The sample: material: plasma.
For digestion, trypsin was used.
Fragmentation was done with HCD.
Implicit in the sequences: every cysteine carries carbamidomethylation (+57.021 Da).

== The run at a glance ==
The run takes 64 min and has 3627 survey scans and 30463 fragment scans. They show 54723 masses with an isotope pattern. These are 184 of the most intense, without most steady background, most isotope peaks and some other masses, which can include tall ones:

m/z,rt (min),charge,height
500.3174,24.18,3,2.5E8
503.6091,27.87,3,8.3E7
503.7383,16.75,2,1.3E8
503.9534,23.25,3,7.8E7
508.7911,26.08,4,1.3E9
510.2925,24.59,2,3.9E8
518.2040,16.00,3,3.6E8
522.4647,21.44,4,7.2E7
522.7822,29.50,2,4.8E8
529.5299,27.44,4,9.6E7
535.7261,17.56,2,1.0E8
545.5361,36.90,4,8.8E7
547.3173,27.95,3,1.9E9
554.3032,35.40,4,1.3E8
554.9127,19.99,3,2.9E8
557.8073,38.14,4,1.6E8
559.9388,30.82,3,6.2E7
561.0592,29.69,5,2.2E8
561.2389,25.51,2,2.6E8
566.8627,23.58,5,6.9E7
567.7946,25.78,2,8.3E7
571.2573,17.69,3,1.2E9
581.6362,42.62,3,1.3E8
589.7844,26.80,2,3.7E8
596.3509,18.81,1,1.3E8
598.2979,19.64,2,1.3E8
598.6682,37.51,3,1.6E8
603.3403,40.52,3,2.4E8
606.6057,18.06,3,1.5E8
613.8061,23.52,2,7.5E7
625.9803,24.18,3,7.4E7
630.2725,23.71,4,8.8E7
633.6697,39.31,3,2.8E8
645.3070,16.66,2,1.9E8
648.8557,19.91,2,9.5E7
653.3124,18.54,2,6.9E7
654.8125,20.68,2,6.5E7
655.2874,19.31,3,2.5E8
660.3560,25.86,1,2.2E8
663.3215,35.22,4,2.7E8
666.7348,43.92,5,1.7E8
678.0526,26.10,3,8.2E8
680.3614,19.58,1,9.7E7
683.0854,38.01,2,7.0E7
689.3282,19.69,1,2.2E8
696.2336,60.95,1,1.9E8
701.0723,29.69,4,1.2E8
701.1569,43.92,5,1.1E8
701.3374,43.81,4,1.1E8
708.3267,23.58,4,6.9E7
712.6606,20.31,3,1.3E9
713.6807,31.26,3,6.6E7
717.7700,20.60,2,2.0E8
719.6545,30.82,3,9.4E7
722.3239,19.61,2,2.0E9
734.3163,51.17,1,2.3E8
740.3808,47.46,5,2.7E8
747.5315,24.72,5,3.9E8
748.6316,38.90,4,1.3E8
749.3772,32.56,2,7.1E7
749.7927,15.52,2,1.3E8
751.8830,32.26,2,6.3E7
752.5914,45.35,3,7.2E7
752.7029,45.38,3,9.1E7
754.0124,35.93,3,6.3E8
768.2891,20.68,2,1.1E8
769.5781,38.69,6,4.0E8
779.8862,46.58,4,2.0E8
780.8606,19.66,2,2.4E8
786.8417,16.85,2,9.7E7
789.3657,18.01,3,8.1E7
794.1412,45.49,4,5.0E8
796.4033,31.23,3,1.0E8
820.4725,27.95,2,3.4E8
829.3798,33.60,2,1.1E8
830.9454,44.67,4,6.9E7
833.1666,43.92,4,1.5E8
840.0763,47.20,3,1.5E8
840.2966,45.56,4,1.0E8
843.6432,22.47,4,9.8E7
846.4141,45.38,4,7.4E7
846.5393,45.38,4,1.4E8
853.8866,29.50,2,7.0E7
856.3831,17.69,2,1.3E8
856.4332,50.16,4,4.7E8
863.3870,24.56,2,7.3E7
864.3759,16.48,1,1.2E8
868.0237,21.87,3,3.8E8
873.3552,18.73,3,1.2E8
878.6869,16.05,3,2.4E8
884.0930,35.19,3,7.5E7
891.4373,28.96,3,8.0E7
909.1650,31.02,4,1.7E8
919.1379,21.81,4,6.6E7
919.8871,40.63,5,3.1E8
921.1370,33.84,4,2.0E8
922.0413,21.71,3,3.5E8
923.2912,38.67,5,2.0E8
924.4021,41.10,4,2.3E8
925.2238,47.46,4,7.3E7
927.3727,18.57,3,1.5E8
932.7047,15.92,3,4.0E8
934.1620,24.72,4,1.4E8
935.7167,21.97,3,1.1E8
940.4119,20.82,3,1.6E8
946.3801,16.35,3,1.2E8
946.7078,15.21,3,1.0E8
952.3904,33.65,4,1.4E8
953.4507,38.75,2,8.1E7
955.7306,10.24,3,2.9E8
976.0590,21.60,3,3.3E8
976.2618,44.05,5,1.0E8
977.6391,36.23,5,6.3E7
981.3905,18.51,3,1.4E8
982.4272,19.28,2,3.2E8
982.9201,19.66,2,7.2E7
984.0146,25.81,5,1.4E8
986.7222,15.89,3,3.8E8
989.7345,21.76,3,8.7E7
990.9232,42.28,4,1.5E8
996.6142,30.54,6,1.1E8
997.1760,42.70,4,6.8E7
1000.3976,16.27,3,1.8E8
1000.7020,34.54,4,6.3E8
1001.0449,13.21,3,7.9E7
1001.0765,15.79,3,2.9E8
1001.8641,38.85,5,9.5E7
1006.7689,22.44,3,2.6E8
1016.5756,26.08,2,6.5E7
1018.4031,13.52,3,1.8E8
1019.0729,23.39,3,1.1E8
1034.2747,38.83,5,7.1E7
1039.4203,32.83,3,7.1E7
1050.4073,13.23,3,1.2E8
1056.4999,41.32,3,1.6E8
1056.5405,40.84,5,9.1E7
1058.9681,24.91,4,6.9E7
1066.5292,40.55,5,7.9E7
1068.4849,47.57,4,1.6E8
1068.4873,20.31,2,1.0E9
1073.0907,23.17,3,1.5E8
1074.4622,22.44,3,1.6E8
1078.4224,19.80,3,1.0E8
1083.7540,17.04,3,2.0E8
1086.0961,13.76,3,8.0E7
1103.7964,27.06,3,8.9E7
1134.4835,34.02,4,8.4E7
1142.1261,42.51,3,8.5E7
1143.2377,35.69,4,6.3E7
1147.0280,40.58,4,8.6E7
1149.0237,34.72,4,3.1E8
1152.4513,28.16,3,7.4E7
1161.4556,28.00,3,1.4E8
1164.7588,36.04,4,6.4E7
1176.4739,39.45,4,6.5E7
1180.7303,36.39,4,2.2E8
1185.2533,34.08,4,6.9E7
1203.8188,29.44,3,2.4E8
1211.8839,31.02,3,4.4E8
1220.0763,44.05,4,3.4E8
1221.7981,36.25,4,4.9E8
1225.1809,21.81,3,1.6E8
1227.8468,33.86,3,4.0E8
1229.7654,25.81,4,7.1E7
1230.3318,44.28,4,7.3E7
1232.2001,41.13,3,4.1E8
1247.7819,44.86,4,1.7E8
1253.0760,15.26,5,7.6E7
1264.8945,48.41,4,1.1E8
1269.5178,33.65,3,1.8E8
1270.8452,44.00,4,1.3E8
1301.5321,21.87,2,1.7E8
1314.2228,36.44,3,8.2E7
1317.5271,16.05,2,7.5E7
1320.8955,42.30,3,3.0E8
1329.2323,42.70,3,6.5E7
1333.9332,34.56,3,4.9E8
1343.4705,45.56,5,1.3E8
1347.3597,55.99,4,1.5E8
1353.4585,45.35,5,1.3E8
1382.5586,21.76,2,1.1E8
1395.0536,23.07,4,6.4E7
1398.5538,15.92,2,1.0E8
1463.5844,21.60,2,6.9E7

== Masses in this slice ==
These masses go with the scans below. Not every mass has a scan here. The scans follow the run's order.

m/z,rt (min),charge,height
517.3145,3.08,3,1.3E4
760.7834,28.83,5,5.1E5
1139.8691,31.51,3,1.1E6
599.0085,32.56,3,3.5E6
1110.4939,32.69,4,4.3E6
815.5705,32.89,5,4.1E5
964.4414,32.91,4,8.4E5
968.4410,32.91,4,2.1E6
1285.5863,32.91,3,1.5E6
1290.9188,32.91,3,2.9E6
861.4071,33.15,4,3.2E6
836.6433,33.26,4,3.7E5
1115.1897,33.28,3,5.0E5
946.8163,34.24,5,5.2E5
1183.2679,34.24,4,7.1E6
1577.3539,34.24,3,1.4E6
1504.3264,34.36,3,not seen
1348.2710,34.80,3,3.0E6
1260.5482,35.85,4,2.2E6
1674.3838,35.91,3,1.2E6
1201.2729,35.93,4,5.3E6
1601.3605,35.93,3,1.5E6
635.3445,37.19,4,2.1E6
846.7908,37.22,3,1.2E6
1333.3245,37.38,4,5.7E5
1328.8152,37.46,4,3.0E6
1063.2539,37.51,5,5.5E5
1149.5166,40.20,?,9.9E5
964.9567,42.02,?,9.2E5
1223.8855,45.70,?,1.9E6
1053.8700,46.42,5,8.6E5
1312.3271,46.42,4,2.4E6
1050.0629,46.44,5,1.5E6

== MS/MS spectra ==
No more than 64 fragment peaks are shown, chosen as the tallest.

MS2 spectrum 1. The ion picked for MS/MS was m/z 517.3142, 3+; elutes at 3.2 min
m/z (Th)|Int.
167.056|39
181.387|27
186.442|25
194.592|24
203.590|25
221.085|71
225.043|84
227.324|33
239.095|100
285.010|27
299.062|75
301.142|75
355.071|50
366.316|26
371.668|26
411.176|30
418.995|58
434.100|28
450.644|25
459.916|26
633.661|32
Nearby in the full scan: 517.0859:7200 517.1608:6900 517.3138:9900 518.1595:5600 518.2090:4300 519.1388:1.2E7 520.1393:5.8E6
Ions assigned: no assignments
Possible identities: unidentified

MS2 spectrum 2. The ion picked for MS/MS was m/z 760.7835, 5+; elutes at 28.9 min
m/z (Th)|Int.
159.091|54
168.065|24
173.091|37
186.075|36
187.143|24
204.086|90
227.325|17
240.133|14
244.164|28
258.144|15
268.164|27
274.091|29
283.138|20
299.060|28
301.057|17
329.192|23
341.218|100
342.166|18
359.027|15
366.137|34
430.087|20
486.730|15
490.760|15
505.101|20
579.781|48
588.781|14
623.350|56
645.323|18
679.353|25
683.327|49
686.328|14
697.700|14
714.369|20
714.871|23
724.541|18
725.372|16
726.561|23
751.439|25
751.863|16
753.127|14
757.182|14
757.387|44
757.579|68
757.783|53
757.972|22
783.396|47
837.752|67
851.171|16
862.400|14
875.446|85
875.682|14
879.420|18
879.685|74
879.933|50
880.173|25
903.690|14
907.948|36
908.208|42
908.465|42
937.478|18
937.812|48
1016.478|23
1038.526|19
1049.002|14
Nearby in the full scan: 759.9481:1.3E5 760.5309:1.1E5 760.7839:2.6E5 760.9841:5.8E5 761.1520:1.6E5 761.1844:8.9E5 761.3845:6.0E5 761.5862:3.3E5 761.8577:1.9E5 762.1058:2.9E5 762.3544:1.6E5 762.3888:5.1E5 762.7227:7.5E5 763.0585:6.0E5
Ions assigned: 159.091 = imm. W; 173.091 = b2; 244.164 = y2; 268.164 = b3-18; 283.138 = int(PGQ); 341.218 = y3; 486.730 = b9-18^2+; 579.781 = b11-18^2+; 588.781 = b11^2+; 623.350 = y6; 645.323 = b12^2+; 714.369 = y12^2+; 714.871 = y12^2+ iso1; 725.372 = y18^3+; 751.439 = y7; 757.182 = parent-18^5+; 757.387 = parent-17^5+; 783.396 = y20^3+; 837.752 = y21^3+; 862.400 = b8; 875.446 = y22^3+; 908.465 = y23^3+; 937.478 = y24^3+; 937.812 = y24^3+ iso1; 1049.002 = b19^2+
Possible identities:
1) ATINCKSSQSVLYSSNNKNYLAWYQQKPGQPPK (confidence 90%)

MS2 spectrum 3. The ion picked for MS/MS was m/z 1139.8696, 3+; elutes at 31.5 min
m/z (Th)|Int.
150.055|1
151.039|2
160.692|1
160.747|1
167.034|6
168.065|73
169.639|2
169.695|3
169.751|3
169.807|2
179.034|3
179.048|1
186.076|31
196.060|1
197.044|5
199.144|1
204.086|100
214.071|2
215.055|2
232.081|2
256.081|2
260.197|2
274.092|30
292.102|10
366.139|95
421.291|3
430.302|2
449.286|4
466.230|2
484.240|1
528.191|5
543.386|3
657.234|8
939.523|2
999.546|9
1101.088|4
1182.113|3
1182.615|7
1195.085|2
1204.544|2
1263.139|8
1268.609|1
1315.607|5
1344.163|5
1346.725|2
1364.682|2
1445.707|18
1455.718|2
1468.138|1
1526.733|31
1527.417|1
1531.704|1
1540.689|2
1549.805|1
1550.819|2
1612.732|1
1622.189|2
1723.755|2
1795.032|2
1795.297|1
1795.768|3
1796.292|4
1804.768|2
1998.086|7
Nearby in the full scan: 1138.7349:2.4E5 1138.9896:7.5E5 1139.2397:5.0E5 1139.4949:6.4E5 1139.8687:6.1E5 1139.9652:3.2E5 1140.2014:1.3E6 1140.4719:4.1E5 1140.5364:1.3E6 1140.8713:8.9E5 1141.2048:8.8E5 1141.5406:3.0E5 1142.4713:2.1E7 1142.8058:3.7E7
Ions assigned: 168.065 = oxonium HexNAc-2H2O; 186.076 = oxonium HexNAc-H2O; 199.144 = b2; 204.086 = oxonium HexNAc; 260.197 = y2; 366.139 = oxonium HexHexNAc; 421.291 = a4; 430.302 = y4; 449.286 = b4; 528.191 = oxonium Hex2HexNAc; 543.386 = y5; 999.546 = Y1^2+; 1101.088 = Y2^2+; 1182.113 = Y3^2+; 1182.615 = Y3^2+ iso1; 1263.139 = Y4^2+; 1344.163 = Y5^2+; 1346.725 = y12; 1998.086 = Y1
Possible identities:
1) VVLHPNYSQVDIGLIK, glycosylated (about 1623 Da of glycan, composition uncertain) (confidence 90%)

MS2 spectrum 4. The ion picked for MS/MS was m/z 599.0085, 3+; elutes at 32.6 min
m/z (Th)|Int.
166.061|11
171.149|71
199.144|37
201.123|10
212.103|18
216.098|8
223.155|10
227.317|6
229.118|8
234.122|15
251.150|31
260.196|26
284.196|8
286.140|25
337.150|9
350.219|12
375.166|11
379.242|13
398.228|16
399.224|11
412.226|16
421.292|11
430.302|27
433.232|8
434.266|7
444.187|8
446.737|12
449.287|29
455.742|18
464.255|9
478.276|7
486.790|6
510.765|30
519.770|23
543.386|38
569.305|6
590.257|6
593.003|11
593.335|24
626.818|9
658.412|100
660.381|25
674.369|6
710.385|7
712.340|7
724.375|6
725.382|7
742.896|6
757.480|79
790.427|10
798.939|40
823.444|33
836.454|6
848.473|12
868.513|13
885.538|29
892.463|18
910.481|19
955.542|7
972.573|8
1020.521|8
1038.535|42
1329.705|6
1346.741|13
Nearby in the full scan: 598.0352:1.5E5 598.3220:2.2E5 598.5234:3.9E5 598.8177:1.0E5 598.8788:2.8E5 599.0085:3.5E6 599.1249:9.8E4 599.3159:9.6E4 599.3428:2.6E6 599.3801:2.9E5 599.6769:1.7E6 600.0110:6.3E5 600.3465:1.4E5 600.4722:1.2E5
Ions assigned: 171.149 = a2; 199.144 = b2; 201.123 = int(DI-28); 212.103 = int(PN); 216.098 = int(SQ); 223.155 = int(LH-28); 229.118 = int(DI); 251.150 = int(LH); 260.196 = y2; 284.196 = int(IGL); 286.140 = int(DIG); 350.219 = int(VLH); 375.166 = int(PNY); 379.242 = y7^2+; 399.224 = int(DIGL); 412.226 = b7^2+; 421.292 = a4; 430.302 = y4; 434.266 = y8-18^2+; 446.737 = b8-18^2+; 449.287 = b4; 455.742 = b8^2+; 478.276 = y9-17^2+; 486.790 = y9^2+; 510.765 = b9-18^2+; 519.770 = b9^2+; 543.386 = y5; 569.305 = b10^2+; 590.257 = int(PNYSQ); 593.003 = parent-18^3+; 593.335 = parent-17^3+; 626.818 = b11^2+; 658.412 = y6; 660.381 = b6; 757.480 = y7; 790.427 = y14-17^2+; 798.939 = y14^2+; 823.444 = b7; 848.473 = y15^2+; 868.513 = y8-17; 885.538 = y8; 892.463 = b8-18; 910.481 = b8; 955.542 = y9-17; 972.573 = y9; 1020.521 = b9-18; 1038.535 = b9; 1329.705 = y12-17
Possible identities:
1) VVLHPNYSQVDIGLIK (confidence 99%)

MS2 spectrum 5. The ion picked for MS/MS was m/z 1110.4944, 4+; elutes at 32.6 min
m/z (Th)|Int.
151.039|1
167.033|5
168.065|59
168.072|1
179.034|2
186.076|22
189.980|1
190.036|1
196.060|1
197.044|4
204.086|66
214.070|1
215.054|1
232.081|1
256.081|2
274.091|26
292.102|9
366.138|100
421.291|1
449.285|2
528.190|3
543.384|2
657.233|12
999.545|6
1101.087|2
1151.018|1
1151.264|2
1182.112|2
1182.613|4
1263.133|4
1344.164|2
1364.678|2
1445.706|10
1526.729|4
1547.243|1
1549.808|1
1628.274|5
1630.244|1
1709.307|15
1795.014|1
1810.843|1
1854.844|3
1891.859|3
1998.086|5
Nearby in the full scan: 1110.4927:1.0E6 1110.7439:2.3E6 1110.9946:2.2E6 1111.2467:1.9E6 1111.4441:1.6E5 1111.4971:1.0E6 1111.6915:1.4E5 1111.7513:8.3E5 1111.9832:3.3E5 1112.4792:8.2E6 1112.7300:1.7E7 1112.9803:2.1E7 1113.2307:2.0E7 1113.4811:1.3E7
Ions assigned: no assignments
Possible identities: no confident match

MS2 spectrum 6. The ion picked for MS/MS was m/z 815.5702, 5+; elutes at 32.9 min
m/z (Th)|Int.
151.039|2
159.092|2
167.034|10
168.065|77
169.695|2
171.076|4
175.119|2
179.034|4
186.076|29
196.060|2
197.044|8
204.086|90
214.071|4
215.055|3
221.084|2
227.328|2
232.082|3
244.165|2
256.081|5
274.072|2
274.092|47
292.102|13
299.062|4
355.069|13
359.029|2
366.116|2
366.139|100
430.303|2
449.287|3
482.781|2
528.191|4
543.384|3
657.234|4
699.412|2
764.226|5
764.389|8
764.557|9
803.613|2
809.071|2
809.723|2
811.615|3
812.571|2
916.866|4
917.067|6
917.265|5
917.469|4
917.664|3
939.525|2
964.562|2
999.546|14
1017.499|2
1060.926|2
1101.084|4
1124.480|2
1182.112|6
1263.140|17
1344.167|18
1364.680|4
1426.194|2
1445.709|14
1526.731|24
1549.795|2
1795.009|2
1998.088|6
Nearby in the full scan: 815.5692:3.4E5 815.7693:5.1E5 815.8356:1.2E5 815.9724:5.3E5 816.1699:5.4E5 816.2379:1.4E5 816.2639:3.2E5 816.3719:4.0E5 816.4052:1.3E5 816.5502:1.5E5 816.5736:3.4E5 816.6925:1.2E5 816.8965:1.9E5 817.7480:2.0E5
Ions assigned: 168.065 = oxonium HexNAc-2H2O; 186.076 = oxonium HexNAc-H2O; 204.086 = oxonium HexNAc; 274.092 = oxonium NeuAc-H2O; 292.102 = oxonium NeuAc; 366.139 = oxonium HexHexNAc; 430.303 = y4; 449.287 = b4; 528.191 = oxonium Hex2HexNAc; 543.384 = y5; 657.234 = oxonium HexHexNAcNeuAc; 999.546 = Y1^2+; 1101.084 = Y2^2+; 1182.112 = Y3^2+; 1263.140 = Y4^2+; 1344.167 = Y5^2+; 1795.009 = Y0; 1998.088 = Y1
Possible identities:
1) VVLHPN[Glycan:HexNAc5Hex6NeuAc1]YSQVDIGLIK (confidence 90%)

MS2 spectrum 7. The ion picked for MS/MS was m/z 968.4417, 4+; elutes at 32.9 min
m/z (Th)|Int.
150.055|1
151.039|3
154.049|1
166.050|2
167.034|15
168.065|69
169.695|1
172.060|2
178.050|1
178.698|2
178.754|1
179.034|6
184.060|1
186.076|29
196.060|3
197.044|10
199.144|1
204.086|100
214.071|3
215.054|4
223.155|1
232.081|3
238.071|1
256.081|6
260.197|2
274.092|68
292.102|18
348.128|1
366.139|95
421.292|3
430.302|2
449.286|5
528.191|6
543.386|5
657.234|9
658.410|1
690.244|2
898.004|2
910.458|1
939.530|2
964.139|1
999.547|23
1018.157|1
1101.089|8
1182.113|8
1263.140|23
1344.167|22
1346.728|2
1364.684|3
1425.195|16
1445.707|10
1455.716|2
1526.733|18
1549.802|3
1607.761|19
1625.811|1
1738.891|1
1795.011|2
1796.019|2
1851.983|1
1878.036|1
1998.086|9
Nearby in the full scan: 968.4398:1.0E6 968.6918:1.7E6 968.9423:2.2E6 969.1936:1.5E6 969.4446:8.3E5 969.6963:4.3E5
Ions assigned: 168.065 = oxonium HexNAc-2H2O; 186.076 = oxonium HexNAc-H2O; 199.144 = b2; 204.086 = oxonium HexNAc; 260.197 = y2; 274.092 = oxonium NeuAc-H2O; 292.102 = oxonium NeuAc; 366.139 = oxonium HexHexNAc; 421.292 = a4; 430.302 = y4; 449.286 = b4; 528.191 = oxonium Hex2HexNAc; 543.386 = y5; 657.234 = oxonium HexHexNAcNeuAc; 658.410 = y6; 898.004 = Y0^2+; 999.547 = Y1^2+; 1101.089 = Y2^2+; 1182.113 = Y3^2+; 1263.140 = Y4^2+; 1344.167 = Y5^2+; 1346.728 = y12; 1795.011 = Y0; 1796.019 = Y0 iso1; 1998.086 = Y1
Possible identities:
1) VVLHPN[Glycan:HexNAc4Hex6NeuAc1]YSQVDIGLIK (confidence 90%)

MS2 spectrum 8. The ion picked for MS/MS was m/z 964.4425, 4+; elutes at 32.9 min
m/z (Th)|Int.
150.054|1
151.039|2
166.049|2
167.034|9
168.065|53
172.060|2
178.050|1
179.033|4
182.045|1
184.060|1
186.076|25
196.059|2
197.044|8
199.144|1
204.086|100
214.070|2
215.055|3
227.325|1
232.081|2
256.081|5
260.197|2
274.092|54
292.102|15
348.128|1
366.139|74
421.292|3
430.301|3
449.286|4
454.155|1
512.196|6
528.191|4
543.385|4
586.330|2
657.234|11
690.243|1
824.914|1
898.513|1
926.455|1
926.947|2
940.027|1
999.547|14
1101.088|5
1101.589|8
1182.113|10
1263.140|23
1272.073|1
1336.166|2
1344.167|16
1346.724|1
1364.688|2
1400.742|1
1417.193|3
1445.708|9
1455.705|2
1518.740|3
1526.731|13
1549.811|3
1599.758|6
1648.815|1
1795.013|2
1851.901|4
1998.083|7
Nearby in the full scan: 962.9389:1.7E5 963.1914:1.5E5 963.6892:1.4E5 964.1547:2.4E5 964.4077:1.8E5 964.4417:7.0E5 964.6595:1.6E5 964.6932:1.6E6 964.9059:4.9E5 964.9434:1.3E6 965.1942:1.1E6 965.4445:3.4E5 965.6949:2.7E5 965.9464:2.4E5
Ions assigned: 168.065 = oxonium HexNAc-2H2O; 186.076 = oxonium HexNAc-H2O; 199.144 = b2; 204.086 = oxonium HexNAc; 260.197 = y2; 274.092 = oxonium NeuAc-H2O; 292.102 = oxonium NeuAc; 366.139 = oxonium HexHexNAc; 421.292 = a4; 430.301 = y4; 449.286 = b4; 512.196 = oxonium HexHexNAcFuc; 528.191 = oxonium Hex2HexNAc; 543.385 = y5; 657.234 = oxonium HexHexNAcNeuAc; 999.547 = Y1^2+; 1101.088 = Y2^2+; 1101.589 = Y2^2+ iso1; 1182.113 = Y3^2+; 1263.140 = Y4^2+; 1344.167 = Y5^2+; 1346.724 = y12; 1795.013 = Y0; 1998.083 = Y1
Possible identities:
1) VVLHPN[Glycan:HexNAc4Hex5Fuc1NeuAc1]YSQVDIGLIK (confidence 90%)

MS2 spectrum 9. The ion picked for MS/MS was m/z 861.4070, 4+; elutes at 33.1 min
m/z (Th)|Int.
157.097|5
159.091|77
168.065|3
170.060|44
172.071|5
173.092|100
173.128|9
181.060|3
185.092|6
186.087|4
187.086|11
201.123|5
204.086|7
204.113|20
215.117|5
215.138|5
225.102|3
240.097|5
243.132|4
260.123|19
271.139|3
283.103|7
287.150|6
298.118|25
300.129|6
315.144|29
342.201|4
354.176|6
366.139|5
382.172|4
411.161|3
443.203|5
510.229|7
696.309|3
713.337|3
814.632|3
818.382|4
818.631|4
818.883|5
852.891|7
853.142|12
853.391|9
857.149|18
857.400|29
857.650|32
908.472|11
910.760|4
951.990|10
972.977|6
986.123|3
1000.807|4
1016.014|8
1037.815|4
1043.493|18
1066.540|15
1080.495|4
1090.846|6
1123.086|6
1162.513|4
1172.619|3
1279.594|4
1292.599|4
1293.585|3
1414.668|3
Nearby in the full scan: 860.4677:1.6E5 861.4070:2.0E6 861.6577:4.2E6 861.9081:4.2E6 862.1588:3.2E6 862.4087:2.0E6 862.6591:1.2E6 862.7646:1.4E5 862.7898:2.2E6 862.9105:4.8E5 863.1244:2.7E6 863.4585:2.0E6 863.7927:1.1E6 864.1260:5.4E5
Ions assigned: 157.097 = int(SP-28); 159.091 = imm. W; 172.071 = int(GN); 173.092 = y2; 173.128 = int(SL-28); 185.092 = int(SP); 186.087 = int(QG); 201.123 = int(SL); 260.123 = y3; 271.139 = int(GNV); 287.150 = a2; 298.118 = b2-17; 300.129 = int(QGN); 315.144 = b2; 443.203 = b3; 696.309 = b6-17; 713.337 = b6; 857.149 = parent-17^4+; 857.400 = parent-17^4+ iso1; 857.650 = parent-17^4+ iso2; 910.760 = y24^3+; 1000.807 = y27^3+; 1043.493 = y28^3+; 1090.846 = b28^3+
Possible identities:
1) WQQGNVFSCSVMHEALHNHYTQKSLSLSPG (confidence 60%)

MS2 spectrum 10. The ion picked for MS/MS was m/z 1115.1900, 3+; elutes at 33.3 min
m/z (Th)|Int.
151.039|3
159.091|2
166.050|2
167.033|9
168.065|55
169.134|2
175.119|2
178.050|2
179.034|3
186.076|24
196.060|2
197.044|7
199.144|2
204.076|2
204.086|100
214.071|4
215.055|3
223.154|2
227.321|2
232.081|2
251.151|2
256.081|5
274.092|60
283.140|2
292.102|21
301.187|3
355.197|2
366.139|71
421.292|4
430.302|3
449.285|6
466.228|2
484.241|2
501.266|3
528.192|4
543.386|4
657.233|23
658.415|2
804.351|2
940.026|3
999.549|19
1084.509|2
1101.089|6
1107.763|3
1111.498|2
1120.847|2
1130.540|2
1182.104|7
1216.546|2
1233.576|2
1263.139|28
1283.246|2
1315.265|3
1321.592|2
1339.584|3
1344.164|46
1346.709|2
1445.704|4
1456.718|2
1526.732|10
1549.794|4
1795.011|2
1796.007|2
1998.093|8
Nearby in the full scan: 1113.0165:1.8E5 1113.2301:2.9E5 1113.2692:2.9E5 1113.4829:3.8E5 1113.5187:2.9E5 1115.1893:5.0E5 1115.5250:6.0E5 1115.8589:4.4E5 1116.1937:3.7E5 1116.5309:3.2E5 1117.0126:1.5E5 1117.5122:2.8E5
Ions assigned: 168.065 = oxonium HexNAc-2H2O; 186.076 = oxonium HexNAc-H2O; 199.144 = b2; 204.086 = oxonium HexNAc; 223.154 = int(LH-28); 251.151 = int(LH); 274.092 = oxonium NeuAc-H2O; 292.102 = oxonium NeuAc; 366.139 = oxonium HexHexNAc; 421.292 = a4; 430.302 = y4; 449.285 = b4; 528.192 = oxonium Hex2HexNAc; 543.386 = y5; 657.233 = oxonium HexHexNAcNeuAc; 658.415 = y6; 999.549 = Y1^2+; 1101.089 = Y2^2+; 1182.104 = Y3^2+; 1263.139 = Y4^2+; 1344.164 = Y5^2+; 1795.011 = Y0; 1796.007 = Y0 iso1; 1998.093 = Y1
Possible identities:
1) VVLHPN[Glycan:HexNAc3Hex4NeuAc1]YSQVDIGLIK (confidence 90%)

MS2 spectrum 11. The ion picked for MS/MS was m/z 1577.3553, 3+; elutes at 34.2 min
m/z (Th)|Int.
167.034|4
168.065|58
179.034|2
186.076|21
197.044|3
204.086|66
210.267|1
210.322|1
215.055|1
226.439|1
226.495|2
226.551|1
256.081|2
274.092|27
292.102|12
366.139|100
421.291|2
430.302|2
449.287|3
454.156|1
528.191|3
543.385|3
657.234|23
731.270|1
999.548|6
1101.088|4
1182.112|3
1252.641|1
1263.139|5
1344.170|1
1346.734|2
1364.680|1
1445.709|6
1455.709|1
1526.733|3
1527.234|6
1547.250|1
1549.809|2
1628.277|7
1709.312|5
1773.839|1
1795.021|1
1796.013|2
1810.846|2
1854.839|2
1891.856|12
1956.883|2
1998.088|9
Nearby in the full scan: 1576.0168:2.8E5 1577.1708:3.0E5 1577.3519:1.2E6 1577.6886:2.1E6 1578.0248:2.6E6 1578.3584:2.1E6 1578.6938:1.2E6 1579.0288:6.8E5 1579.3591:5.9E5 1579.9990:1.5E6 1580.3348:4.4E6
Ions assigned: 168.065 = oxonium HexNAc-2H2O; 186.076 = oxonium HexNAc-H2O; 204.086 = oxonium HexNAc; 274.092 = oxonium NeuAc-H2O; 292.102 = oxonium NeuAc; 366.139 = oxonium HexHexNAc; 421.291 = a4; 430.302 = y4; 449.287 = b4; 528.191 = oxonium Hex2HexNAc; 543.385 = y5; 657.234 = oxonium HexHexNAcNeuAc; 999.548 = Y1^2+; 1101.088 = Y2^2+; 1182.112 = Y3^2+; 1252.641 = b11; 1263.139 = Y4^2+; 1344.170 = Y5^2+; 1346.734 = y12; 1795.021 = Y0; 1796.013 = Y0 iso1; 1998.088 = Y1
Possible identities:
1) VVLHPN[Glycan:HexNAc6Hex7NeuAc2]YSQVDIGLIK (confidence 90%)

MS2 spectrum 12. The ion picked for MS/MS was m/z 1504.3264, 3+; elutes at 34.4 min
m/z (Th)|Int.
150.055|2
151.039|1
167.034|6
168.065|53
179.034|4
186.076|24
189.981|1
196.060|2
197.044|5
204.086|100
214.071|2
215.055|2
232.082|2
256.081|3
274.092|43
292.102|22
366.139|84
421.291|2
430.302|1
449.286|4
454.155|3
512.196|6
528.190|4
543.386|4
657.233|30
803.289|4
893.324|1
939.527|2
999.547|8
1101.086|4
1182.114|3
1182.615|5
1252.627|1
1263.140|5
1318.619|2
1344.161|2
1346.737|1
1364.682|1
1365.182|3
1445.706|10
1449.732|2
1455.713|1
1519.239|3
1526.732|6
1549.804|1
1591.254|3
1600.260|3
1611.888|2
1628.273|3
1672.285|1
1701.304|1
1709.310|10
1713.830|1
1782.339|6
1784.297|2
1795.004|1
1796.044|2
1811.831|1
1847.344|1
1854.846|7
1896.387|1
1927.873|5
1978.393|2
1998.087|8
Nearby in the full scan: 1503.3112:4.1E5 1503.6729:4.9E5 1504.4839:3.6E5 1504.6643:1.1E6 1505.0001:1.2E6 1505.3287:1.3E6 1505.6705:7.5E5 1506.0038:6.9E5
Ions assigned: 168.065 = oxonium HexNAc-2H2O; 186.076 = oxonium HexNAc-H2O; 204.086 = oxonium HexNAc; 274.092 = oxonium NeuAc-H2O; 292.102 = oxonium NeuAc; 366.139 = oxonium HexHexNAc; 421.291 = a4; 430.302 = y4; 449.286 = b4; 512.196 = oxonium HexHexNAcFuc; 528.190 = oxonium Hex2HexNAc; 543.386 = y5; 657.233 = oxonium HexHexNAcNeuAc; 999.547 = Y1^2+; 1101.086 = Y2^2+; 1182.114 = Y3^2+; 1182.615 = Y3^2+ iso1; 1252.627 = b11; 1263.140 = Y4^2+; 1344.161 = Y5^2+; 1346.737 = y12; 1795.004 = Y0; 1998.087 = Y1
Possible identities:
1) VVLHPN[Glycan:HexNAc5Hex6Fuc1NeuAc2]YSQVDIGLIK (confidence 90%)

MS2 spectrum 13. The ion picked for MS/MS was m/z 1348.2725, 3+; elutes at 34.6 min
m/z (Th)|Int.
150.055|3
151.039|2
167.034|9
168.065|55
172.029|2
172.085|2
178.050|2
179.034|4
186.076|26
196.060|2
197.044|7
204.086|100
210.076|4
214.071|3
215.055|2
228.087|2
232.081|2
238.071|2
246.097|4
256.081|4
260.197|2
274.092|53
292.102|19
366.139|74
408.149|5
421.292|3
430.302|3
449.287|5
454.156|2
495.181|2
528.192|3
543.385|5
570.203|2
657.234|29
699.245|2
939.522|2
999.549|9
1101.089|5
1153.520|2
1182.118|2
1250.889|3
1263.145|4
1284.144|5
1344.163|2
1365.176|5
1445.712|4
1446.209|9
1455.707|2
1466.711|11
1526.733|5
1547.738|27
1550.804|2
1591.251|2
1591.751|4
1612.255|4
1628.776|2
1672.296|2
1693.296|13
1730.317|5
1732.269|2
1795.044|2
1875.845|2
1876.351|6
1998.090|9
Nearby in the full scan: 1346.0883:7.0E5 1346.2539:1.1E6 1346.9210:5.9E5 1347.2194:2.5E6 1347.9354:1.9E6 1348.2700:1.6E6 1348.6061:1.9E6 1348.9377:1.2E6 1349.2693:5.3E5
Ions assigned: 168.065 = oxonium HexNAc-2H2O; 186.076 = oxonium HexNAc-H2O; 204.086 = oxonium HexNAc; 260.197 = y2; 274.092 = oxonium NeuAc-H2O; 292.102 = oxonium NeuAc; 366.139 = oxonium HexHexNAc; 421.292 = a4; 430.302 = y4; 449.287 = b4; 528.192 = oxonium Hex2HexNAc; 543.385 = y5; 657.234 = oxonium HexHexNAcNeuAc; 999.549 = Y1^2+; 1101.089 = Y2^2+; 1182.118 = Y3^2+; 1263.145 = Y4^2+; 1344.163 = Y5^2+; 1795.044 = Y0; 1998.090 = Y1
Possible identities:
1) VVLHPN[Glycan:HexNAc5Hex4NeuAc2]YSQVDIGLIK as its M+2 isotope (confidence 90%)

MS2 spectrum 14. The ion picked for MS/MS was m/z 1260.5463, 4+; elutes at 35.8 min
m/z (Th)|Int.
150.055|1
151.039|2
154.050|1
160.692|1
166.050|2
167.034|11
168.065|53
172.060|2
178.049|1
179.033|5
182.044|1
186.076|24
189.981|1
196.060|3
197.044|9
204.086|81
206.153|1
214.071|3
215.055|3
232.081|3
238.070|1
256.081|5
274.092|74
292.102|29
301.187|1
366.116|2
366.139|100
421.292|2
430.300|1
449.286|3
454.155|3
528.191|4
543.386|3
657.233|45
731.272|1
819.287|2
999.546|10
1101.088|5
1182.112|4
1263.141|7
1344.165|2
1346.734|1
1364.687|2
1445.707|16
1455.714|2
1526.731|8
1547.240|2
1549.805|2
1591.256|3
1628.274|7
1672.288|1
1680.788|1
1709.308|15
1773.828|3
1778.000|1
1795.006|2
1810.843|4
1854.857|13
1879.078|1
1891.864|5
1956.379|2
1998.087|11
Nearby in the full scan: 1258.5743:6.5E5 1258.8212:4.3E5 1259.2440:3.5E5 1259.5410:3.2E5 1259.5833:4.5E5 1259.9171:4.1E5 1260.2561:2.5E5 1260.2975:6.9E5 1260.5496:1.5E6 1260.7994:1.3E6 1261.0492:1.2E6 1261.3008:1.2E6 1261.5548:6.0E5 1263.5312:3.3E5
Ions assigned: 168.065 = oxonium HexNAc-2H2O; 186.076 = oxonium HexNAc-H2O; 204.086 = oxonium HexNAc; 274.092 = oxonium NeuAc-H2O; 292.102 = oxonium NeuAc; 366.139 = oxonium HexHexNAc; 421.292 = a4; 430.300 = y4; 449.286 = b4; 528.191 = oxonium Hex2HexNAc; 543.386 = y5; 657.233 = oxonium HexHexNAcNeuAc; 999.546 = Y1^2+; 1101.088 = Y2^2+; 1182.112 = Y3^2+; 1263.141 = Y4^2+; 1344.165 = Y5^2+; 1346.734 = y12; 1795.006 = Y0; 1998.087 = Y1
Possible identities:
1) VVLHPNYSQVDIGLIK plus an N-glycan near 3244 Da; its composition is open (confidence 90%)

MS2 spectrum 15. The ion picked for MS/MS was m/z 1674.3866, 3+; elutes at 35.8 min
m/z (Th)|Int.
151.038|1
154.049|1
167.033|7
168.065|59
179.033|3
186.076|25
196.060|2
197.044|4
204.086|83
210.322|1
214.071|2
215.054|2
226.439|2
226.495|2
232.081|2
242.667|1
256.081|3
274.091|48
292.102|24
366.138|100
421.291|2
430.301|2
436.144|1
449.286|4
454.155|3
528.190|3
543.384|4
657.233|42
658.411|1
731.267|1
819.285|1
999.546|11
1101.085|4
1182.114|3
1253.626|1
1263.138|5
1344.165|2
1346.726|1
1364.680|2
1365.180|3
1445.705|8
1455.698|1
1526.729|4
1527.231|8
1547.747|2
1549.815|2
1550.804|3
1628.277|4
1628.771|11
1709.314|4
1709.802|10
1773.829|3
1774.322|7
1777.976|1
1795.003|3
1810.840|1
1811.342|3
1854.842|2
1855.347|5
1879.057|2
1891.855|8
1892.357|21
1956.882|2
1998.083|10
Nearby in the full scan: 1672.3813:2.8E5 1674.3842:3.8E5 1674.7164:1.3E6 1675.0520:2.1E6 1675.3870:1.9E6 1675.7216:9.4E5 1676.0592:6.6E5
Ions assigned: 168.065 = oxonium HexNAc-2H2O; 186.076 = oxonium HexNAc-H2O; 204.086 = oxonium HexNAc; 274.091 = oxonium NeuAc-H2O; 292.102 = oxonium NeuAc; 366.138 = oxonium HexHexNAc; 421.291 = a4; 430.301 = y4; 449.286 = b4; 528.190 = oxonium Hex2HexNAc; 543.384 = y5; 657.233 = oxonium HexHexNAcNeuAc; 658.411 = y6; 999.546 = Y1^2+; 1101.085 = Y2^2+; 1182.114 = Y3^2+; 1263.138 = Y4^2+; 1344.165 = Y5^2+; 1346.726 = y12; 1795.003 = Y0; 1998.083 = Y1
Possible identities:
1) VVLHPN[Glycan:HexNAc6Hex7NeuAc3]YSQVDIGLIK (confidence 90%)

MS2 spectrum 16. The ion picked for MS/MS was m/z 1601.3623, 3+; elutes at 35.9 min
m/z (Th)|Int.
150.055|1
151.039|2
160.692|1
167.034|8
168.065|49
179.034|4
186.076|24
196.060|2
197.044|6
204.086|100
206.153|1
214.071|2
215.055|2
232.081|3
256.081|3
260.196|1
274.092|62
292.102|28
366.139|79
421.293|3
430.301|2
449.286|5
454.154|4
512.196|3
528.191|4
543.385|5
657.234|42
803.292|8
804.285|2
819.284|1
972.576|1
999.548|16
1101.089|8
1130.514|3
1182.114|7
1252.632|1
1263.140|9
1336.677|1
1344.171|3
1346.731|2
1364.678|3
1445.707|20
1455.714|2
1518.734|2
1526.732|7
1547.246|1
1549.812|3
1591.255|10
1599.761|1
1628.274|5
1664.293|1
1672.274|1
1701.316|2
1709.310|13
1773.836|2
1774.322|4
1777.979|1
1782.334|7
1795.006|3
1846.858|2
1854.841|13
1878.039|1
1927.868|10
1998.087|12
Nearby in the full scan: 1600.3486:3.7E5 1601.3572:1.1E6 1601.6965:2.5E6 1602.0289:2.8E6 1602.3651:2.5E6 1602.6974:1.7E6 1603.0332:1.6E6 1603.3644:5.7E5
Ions assigned: 168.065 = oxonium HexNAc-2H2O; 186.076 = oxonium HexNAc-H2O; 204.086 = oxonium HexNAc; 260.196 = y2; 274.092 = oxonium NeuAc-H2O; 292.102 = oxonium NeuAc; 366.139 = oxonium HexHexNAc; 421.293 = a4; 430.301 = y4; 449.286 = b4; 512.196 = oxonium HexHexNAcFuc; 528.191 = oxonium Hex2HexNAc; 543.385 = y5; 657.234 = oxonium HexHexNAcNeuAc; 972.576 = y9; 999.548 = Y1^2+; 1101.089 = Y2^2+; 1182.114 = Y3^2+; 1252.632 = b11; 1263.140 = Y4^2+; 1344.171 = Y5^2+; 1346.731 = y12; 1795.006 = Y0; 1998.087 = Y1
Possible identities:
1) VVLHPN[Glycan:HexNAc5Hex6Fuc1NeuAc3]YSQVDIGLIK (confidence 90%)

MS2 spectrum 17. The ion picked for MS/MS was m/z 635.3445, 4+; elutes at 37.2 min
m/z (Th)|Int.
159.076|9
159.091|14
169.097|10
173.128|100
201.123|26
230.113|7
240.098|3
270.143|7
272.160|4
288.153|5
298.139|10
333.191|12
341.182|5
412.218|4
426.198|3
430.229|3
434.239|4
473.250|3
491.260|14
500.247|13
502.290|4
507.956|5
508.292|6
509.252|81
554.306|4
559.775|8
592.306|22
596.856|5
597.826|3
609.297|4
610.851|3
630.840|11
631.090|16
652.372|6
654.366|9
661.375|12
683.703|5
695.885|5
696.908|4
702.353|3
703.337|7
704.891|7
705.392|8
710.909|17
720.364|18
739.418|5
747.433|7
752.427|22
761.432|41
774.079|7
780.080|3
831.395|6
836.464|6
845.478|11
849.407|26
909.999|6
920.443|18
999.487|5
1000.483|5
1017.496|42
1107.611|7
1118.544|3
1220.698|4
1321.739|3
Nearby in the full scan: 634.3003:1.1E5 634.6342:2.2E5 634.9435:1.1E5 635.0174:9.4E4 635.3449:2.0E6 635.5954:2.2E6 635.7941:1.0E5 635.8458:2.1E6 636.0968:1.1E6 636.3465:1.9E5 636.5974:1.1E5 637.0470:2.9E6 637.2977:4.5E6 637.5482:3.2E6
Ions assigned: 159.076 = int(SA); 159.091 = imm. W; 169.097 = int(PA); 173.128 = a2; 201.123 = b2; 230.113 = int(QT); 270.143 = b3-18; 272.160 = int(ISA); 288.153 = b3; 298.139 = int(PAE); 333.191 = y2; 341.182 = b4-18; 412.218 = b5-18; 426.198 = int(PAEQ); 430.229 = b5; 434.239 = y3; 473.250 = y4-18; 491.260 = y4; 500.247 = y9-18^2+; 507.956 = b15^3+; 508.292 = b15^3+ iso1; 509.252 = y9^2+; 559.775 = y10^2+; 592.306 = y5; 597.826 = b12^2+; 630.840 = parent-18^4+; 631.090 = parent-17^4+; 654.366 = b13^2+; 702.353 = y6-18; 703.337 = y6-17; 710.909 = b14^2+; 720.364 = y6; 752.427 = b15-18^2+; 761.432 = b15^2+; 780.080 = y22^3+; 831.395 = y7-18; 836.464 = b17-18^2+; 845.478 = b17^2+; 849.407 = y7; 909.999 = b18^2+; 920.443 = y8; 999.487 = y9-18; 1000.483 = y9-18 iso1; 1017.496 = y9; 1118.544 = y10
Possible identities:
1) SISAALEHKVSALLTPAEQTGTWK (confidence 98%)

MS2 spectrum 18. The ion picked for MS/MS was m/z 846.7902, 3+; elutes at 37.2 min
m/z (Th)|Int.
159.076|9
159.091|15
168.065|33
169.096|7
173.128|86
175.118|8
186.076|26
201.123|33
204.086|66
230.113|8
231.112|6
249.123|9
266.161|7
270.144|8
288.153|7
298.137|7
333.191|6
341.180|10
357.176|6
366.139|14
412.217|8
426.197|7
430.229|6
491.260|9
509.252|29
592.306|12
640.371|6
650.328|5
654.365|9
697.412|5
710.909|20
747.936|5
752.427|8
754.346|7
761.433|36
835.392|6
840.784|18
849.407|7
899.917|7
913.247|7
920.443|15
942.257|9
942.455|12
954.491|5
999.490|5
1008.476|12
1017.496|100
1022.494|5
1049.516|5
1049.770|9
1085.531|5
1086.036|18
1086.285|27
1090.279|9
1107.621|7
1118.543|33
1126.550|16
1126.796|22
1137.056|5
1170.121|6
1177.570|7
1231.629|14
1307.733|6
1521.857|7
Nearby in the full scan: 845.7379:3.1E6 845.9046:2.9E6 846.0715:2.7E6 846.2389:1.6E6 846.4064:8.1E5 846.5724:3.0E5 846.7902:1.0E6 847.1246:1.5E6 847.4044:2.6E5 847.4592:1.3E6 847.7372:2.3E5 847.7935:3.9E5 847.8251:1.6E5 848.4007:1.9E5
The same neutral mass as scan 17, in a different charge state and at about the same time. Shared peaks include that scan's y2, y4, y5, y7, y8, y9, y9^2+ and y10.
Ions assigned: 159.076 = int(SA); 159.091 = imm. W; 169.096 = int(PA); 173.128 = a2; 201.123 = b2; 230.113 = int(QT); 266.161 = int(HK); 270.144 = b3-18; 288.153 = b3; 298.137 = int(PAE); 333.191 = y2; 341.180 = b4-18; 412.217 = b5-18; 426.197 = int(PAEQ); 430.229 = b5; 491.260 = y4; 509.252 = y9^2+; 592.306 = y5; 654.365 = b13^2+; 710.909 = b14^2+; 752.427 = b15-18^2+; 761.433 = b15^2+; 840.784 = parent-18^3+; 849.407 = y7; 920.443 = y8; 999.490 = y9-18; 1017.496 = y9; 1118.543 = y10; 1231.629 = y11; 1307.733 = b13; 1521.857 = b15
Possible identities:
1) SISAALEHKVSALLTPAEQTGTWK (confidence 90%)

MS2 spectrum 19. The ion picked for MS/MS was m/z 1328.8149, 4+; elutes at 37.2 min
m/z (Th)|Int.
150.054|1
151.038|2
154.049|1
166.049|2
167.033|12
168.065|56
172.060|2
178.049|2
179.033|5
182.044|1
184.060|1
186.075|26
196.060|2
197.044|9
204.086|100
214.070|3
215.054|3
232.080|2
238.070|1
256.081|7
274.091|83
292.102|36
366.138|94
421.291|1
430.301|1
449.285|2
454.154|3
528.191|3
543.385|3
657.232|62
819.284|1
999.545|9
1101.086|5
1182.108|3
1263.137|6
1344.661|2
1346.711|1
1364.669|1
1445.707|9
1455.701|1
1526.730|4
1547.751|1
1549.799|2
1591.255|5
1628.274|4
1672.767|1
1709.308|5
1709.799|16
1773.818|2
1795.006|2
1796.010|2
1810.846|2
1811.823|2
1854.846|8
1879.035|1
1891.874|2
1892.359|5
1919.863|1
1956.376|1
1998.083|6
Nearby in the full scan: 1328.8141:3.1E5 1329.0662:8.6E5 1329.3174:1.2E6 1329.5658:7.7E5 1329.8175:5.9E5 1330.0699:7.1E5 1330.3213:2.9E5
Ions assigned: 168.065 = oxonium HexNAc-2H2O; 186.075 = oxonium HexNAc-H2O; 204.086 = oxonium HexNAc; 274.091 = oxonium NeuAc-H2O; 292.102 = oxonium NeuAc; 366.138 = oxonium HexHexNAc; 421.291 = a4; 430.301 = y4; 449.285 = b4; 528.191 = oxonium Hex2HexNAc; 543.385 = y5; 657.232 = oxonium HexHexNAcNeuAc; 999.545 = Y1^2+; 1101.086 = Y2^2+; 1182.108 = Y3^2+; 1263.137 = Y4^2+; 1346.711 = y12; 1795.006 = Y0; 1796.010 = Y0 iso1; 1998.083 = Y1
Possible identities:
1) VVLHPN[Glycan:HexNAc6Hex7NeuAc4]YSQVDIGLIK (confidence 90%)

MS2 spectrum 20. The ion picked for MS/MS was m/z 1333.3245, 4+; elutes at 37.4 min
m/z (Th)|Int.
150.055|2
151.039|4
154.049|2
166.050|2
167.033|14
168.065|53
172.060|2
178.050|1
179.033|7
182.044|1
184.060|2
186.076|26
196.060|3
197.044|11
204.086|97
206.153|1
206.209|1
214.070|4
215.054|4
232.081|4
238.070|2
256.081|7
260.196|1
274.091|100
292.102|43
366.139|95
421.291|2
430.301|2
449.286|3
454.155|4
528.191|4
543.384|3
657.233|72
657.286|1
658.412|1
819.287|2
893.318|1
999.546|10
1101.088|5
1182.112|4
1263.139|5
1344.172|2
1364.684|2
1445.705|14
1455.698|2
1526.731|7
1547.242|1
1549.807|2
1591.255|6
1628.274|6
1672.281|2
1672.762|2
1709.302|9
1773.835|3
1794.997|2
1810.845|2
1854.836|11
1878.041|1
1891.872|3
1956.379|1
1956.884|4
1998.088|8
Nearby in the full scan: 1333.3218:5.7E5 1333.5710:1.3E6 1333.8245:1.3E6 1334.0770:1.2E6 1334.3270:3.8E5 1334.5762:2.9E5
Ions assigned: 168.065 = oxonium HexNAc-2H2O; 186.076 = oxonium HexNAc-H2O; 204.086 = oxonium HexNAc; 260.196 = y2; 274.091 = oxonium NeuAc-H2O; 292.102 = oxonium NeuAc; 366.139 = oxonium HexHexNAc; 421.291 = a4; 430.301 = y4; 449.286 = b4; 528.191 = oxonium Hex2HexNAc; 543.384 = y5; 657.233 = oxonium HexHexNAcNeuAc; 658.412 = y6; 999.546 = Y1^2+; 1101.088 = Y2^2+; 1182.112 = Y3^2+; 1263.139 = Y4^2+; 1344.172 = Y5^2+; 1794.997 = Y0; 1998.088 = Y1
Possible identities:
1) VVLHPNYSQVDIGLIK with an N-glycan of about 3535 Da, composition not settled (confidence 90%)

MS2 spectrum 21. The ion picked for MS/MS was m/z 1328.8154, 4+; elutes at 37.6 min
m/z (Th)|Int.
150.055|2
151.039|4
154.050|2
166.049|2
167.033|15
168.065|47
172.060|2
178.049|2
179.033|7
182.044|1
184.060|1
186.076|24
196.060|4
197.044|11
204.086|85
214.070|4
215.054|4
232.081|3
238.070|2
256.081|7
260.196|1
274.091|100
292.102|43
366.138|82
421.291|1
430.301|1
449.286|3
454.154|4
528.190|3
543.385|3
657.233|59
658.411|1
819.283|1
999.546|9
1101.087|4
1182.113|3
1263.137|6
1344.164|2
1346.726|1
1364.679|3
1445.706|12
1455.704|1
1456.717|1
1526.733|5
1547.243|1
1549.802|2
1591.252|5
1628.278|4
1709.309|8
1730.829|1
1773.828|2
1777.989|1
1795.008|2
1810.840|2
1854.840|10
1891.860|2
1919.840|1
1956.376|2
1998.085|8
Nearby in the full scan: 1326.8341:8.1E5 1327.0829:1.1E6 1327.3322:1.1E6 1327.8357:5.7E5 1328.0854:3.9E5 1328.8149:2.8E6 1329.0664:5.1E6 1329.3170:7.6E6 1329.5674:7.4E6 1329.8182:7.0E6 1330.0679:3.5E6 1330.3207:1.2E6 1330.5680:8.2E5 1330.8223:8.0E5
Ions assigned: 168.065 = oxonium HexNAc-2H2O; 186.076 = oxonium HexNAc-H2O; 204.086 = oxonium HexNAc; 260.196 = y2; 274.091 = oxonium NeuAc-H2O; 292.102 = oxonium NeuAc; 366.138 = oxonium HexHexNAc; 421.291 = a4; 430.301 = y4; 449.286 = b4; 528.190 = oxonium Hex2HexNAc; 543.385 = y5; 657.233 = oxonium HexHexNAcNeuAc; 658.411 = y6; 999.546 = Y1^2+; 1101.087 = Y2^2+; 1182.113 = Y3^2+; 1263.137 = Y4^2+; 1344.164 = Y5^2+; 1346.726 = y12; 1795.008 = Y0; 1998.085 = Y1
Possible identities:
1) VVLHPN[Glycan:HexNAc6Hex7NeuAc4]YSQVDIGLIK (confidence 90%)

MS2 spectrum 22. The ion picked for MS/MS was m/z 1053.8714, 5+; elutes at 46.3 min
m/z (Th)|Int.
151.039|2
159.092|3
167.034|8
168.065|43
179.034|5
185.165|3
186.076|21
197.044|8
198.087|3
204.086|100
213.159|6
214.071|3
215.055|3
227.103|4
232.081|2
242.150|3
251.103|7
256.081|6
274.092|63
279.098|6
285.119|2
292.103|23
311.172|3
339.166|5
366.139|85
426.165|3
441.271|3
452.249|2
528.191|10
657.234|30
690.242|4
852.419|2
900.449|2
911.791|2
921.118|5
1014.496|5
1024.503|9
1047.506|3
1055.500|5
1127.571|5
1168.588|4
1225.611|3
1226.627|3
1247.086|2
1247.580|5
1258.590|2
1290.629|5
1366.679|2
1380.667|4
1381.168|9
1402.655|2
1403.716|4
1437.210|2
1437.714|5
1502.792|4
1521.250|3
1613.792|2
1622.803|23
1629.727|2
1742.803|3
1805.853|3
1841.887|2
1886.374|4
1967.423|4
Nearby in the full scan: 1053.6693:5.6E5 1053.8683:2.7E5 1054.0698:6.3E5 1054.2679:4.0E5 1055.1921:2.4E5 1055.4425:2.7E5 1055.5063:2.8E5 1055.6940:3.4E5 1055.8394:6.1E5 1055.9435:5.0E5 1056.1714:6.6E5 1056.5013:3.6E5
Ions assigned: 168.065 = oxonium HexNAc-2H2O; 185.165 = a2; 186.076 = oxonium HexNAc-H2O; 204.086 = oxonium HexNAc; 213.159 = b2; 242.150 = int(IGA); 366.139 = oxonium HexHexNAc; 441.271 = b4; 528.191 = oxonium Hex2HexNAc; 852.419 = y9; 900.449 = b9; 1014.496 = b10; 1127.571 = b11; 1290.629 = b12; 1403.716 = b13; 1502.792 = b14; 1521.250 = Y0^2+; 1622.803 = Y1^2+; 1886.374 = Y4^2+; 1967.423 = Y5^2+
Possible identities:
1) IVLDPSGSMNIYLVLDGSDSIGASNFTGAK, glycosylated (about 2223 Da of glycan, composition uncertain), taking the precursor as the M+1 isotope peak (confidence 90%)

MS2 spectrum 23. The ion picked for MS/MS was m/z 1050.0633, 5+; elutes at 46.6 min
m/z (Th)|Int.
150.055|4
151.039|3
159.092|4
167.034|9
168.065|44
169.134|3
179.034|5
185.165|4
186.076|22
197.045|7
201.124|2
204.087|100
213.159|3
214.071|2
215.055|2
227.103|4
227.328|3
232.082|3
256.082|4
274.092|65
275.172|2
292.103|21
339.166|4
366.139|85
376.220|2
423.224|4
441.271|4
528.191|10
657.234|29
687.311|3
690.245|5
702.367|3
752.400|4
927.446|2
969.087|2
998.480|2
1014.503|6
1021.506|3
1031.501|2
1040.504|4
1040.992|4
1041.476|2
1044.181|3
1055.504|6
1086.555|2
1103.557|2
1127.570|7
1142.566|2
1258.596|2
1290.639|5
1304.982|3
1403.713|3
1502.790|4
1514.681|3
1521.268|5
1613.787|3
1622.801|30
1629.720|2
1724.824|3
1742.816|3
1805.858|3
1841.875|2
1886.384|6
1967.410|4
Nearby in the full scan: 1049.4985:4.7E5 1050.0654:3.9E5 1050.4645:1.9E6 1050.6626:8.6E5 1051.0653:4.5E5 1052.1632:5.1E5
Ions assigned: 168.065 = oxonium HexNAc-2H2O; 185.165 = a2; 186.076 = oxonium HexNAc-H2O; 201.124 = y2-17; 204.087 = oxonium HexNAc; 213.159 = b2; 274.092 = oxonium NeuAc-H2O; 275.172 = y3; 292.103 = oxonium NeuAc; 366.139 = oxonium HexHexNAc; 376.220 = y4; 441.271 = b4; 528.191 = oxonium Hex2HexNAc; 657.234 = oxonium HexHexNAcNeuAc; 1014.503 = b10; 1127.570 = b11; 1290.639 = b12; 1403.713 = b13; 1502.790 = b14; 1521.268 = Y0^2+; 1622.801 = Y1^2+; 1886.384 = Y4^2+; 1967.410 = Y5^2+
Possible identities:
1) IVLDPSGSMNIYLVLDGSDSIGASN[Glycan:HexNAc4Hex5NeuAc2]FTGAK (confidence 90%)

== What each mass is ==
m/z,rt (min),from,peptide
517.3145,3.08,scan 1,unassigned
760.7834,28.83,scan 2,ATINCKSSQSVLYSSNNKNYLAWYQQKPGQPPK
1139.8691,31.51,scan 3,"VVLHPNYSQVDIGLIK with an N-glycan of about 1623 Da, composition not settled"
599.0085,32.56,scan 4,VVLHPNYSQVDIGLIK
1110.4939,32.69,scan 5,unassigned
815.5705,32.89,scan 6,VVLHPN[Glycan:HexNAc5Hex6NeuAc1]YSQVDIGLIK
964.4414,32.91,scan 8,VVLHPN[Glycan:HexNAc4Hex5Fuc1NeuAc1]YSQVDIGLIK
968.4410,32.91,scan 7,VVLHPN[Glycan:HexNAc4Hex6NeuAc1]YSQVDIGLIK
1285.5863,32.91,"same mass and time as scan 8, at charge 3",VVLHPN[Glycan:HexNAc4Hex5Fuc1NeuAc1]YSQVDIGLIK
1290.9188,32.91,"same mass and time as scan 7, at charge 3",VVLHPN[Glycan:HexNAc4Hex6NeuAc1]YSQVDIGLIK
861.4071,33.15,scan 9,WQQGNVFSCSVMHEALHNHYTQKSLSLSPG (uncertain)
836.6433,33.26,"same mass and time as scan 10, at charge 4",VVLHPN[Glycan:HexNAc3Hex4NeuAc1]YSQVDIGLIK
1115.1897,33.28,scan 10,VVLHPN[Glycan:HexNAc3Hex4NeuAc1]YSQVDIGLIK
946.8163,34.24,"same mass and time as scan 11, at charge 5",VVLHPN[Glycan:HexNAc6Hex7NeuAc2]YSQVDIGLIK
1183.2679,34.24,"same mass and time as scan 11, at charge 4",VVLHPN[Glycan:HexNAc6Hex7NeuAc2]YSQVDIGLIK
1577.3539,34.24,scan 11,VVLHPN[Glycan:HexNAc6Hex7NeuAc2]YSQVDIGLIK
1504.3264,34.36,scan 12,VVLHPN[Glycan:HexNAc5Hex6Fuc1NeuAc2]YSQVDIGLIK
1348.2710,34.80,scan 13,VVLHPN[Glycan:HexNAc5Hex4NeuAc2]YSQVDIGLIK as its M+2 isotope
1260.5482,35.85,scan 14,"VVLHPNYSQVDIGLIK, glycosylated (about 3244 Da of glycan, composition uncertain)"
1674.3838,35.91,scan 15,VVLHPN[Glycan:HexNAc6Hex7NeuAc3]YSQVDIGLIK
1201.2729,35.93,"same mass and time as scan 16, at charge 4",VVLHPN[Glycan:HexNAc5Hex6Fuc1NeuAc3]YSQVDIGLIK
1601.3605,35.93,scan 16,VVLHPN[Glycan:HexNAc5Hex6Fuc1NeuAc3]YSQVDIGLIK
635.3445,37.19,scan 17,SISAALEHKVSALLTPAEQTGTWK
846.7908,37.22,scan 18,SISAALEHKVSALLTPAEQTGTWK
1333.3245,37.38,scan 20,"VVLHPNYSQVDIGLIK, glycosylated (about 3535 Da of glycan, composition uncertain)"
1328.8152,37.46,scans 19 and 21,VVLHPN[Glycan:HexNAc6Hex7NeuAc4]YSQVDIGLIK
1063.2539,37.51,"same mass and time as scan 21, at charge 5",VVLHPN[Glycan:HexNAc6Hex7NeuAc4]YSQVDIGLIK
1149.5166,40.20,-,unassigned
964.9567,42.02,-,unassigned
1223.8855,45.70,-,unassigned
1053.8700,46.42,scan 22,"IVLDPSGSMNIYLVLDGSDSIGASNFTGAK plus an N-glycan near 2223 Da; its composition is open, taking the precursor as the M+1 isotope peak"
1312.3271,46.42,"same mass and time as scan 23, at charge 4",IVLDPSGSMNIYLVLDGSDSIGASN[Glycan:HexNAc4Hex5NeuAc2]FTGAK
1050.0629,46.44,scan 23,IVLDPSGSMNIYLVLDGSDSIGASN[Glycan:HexNAc4Hex5NeuAc2]FTGAK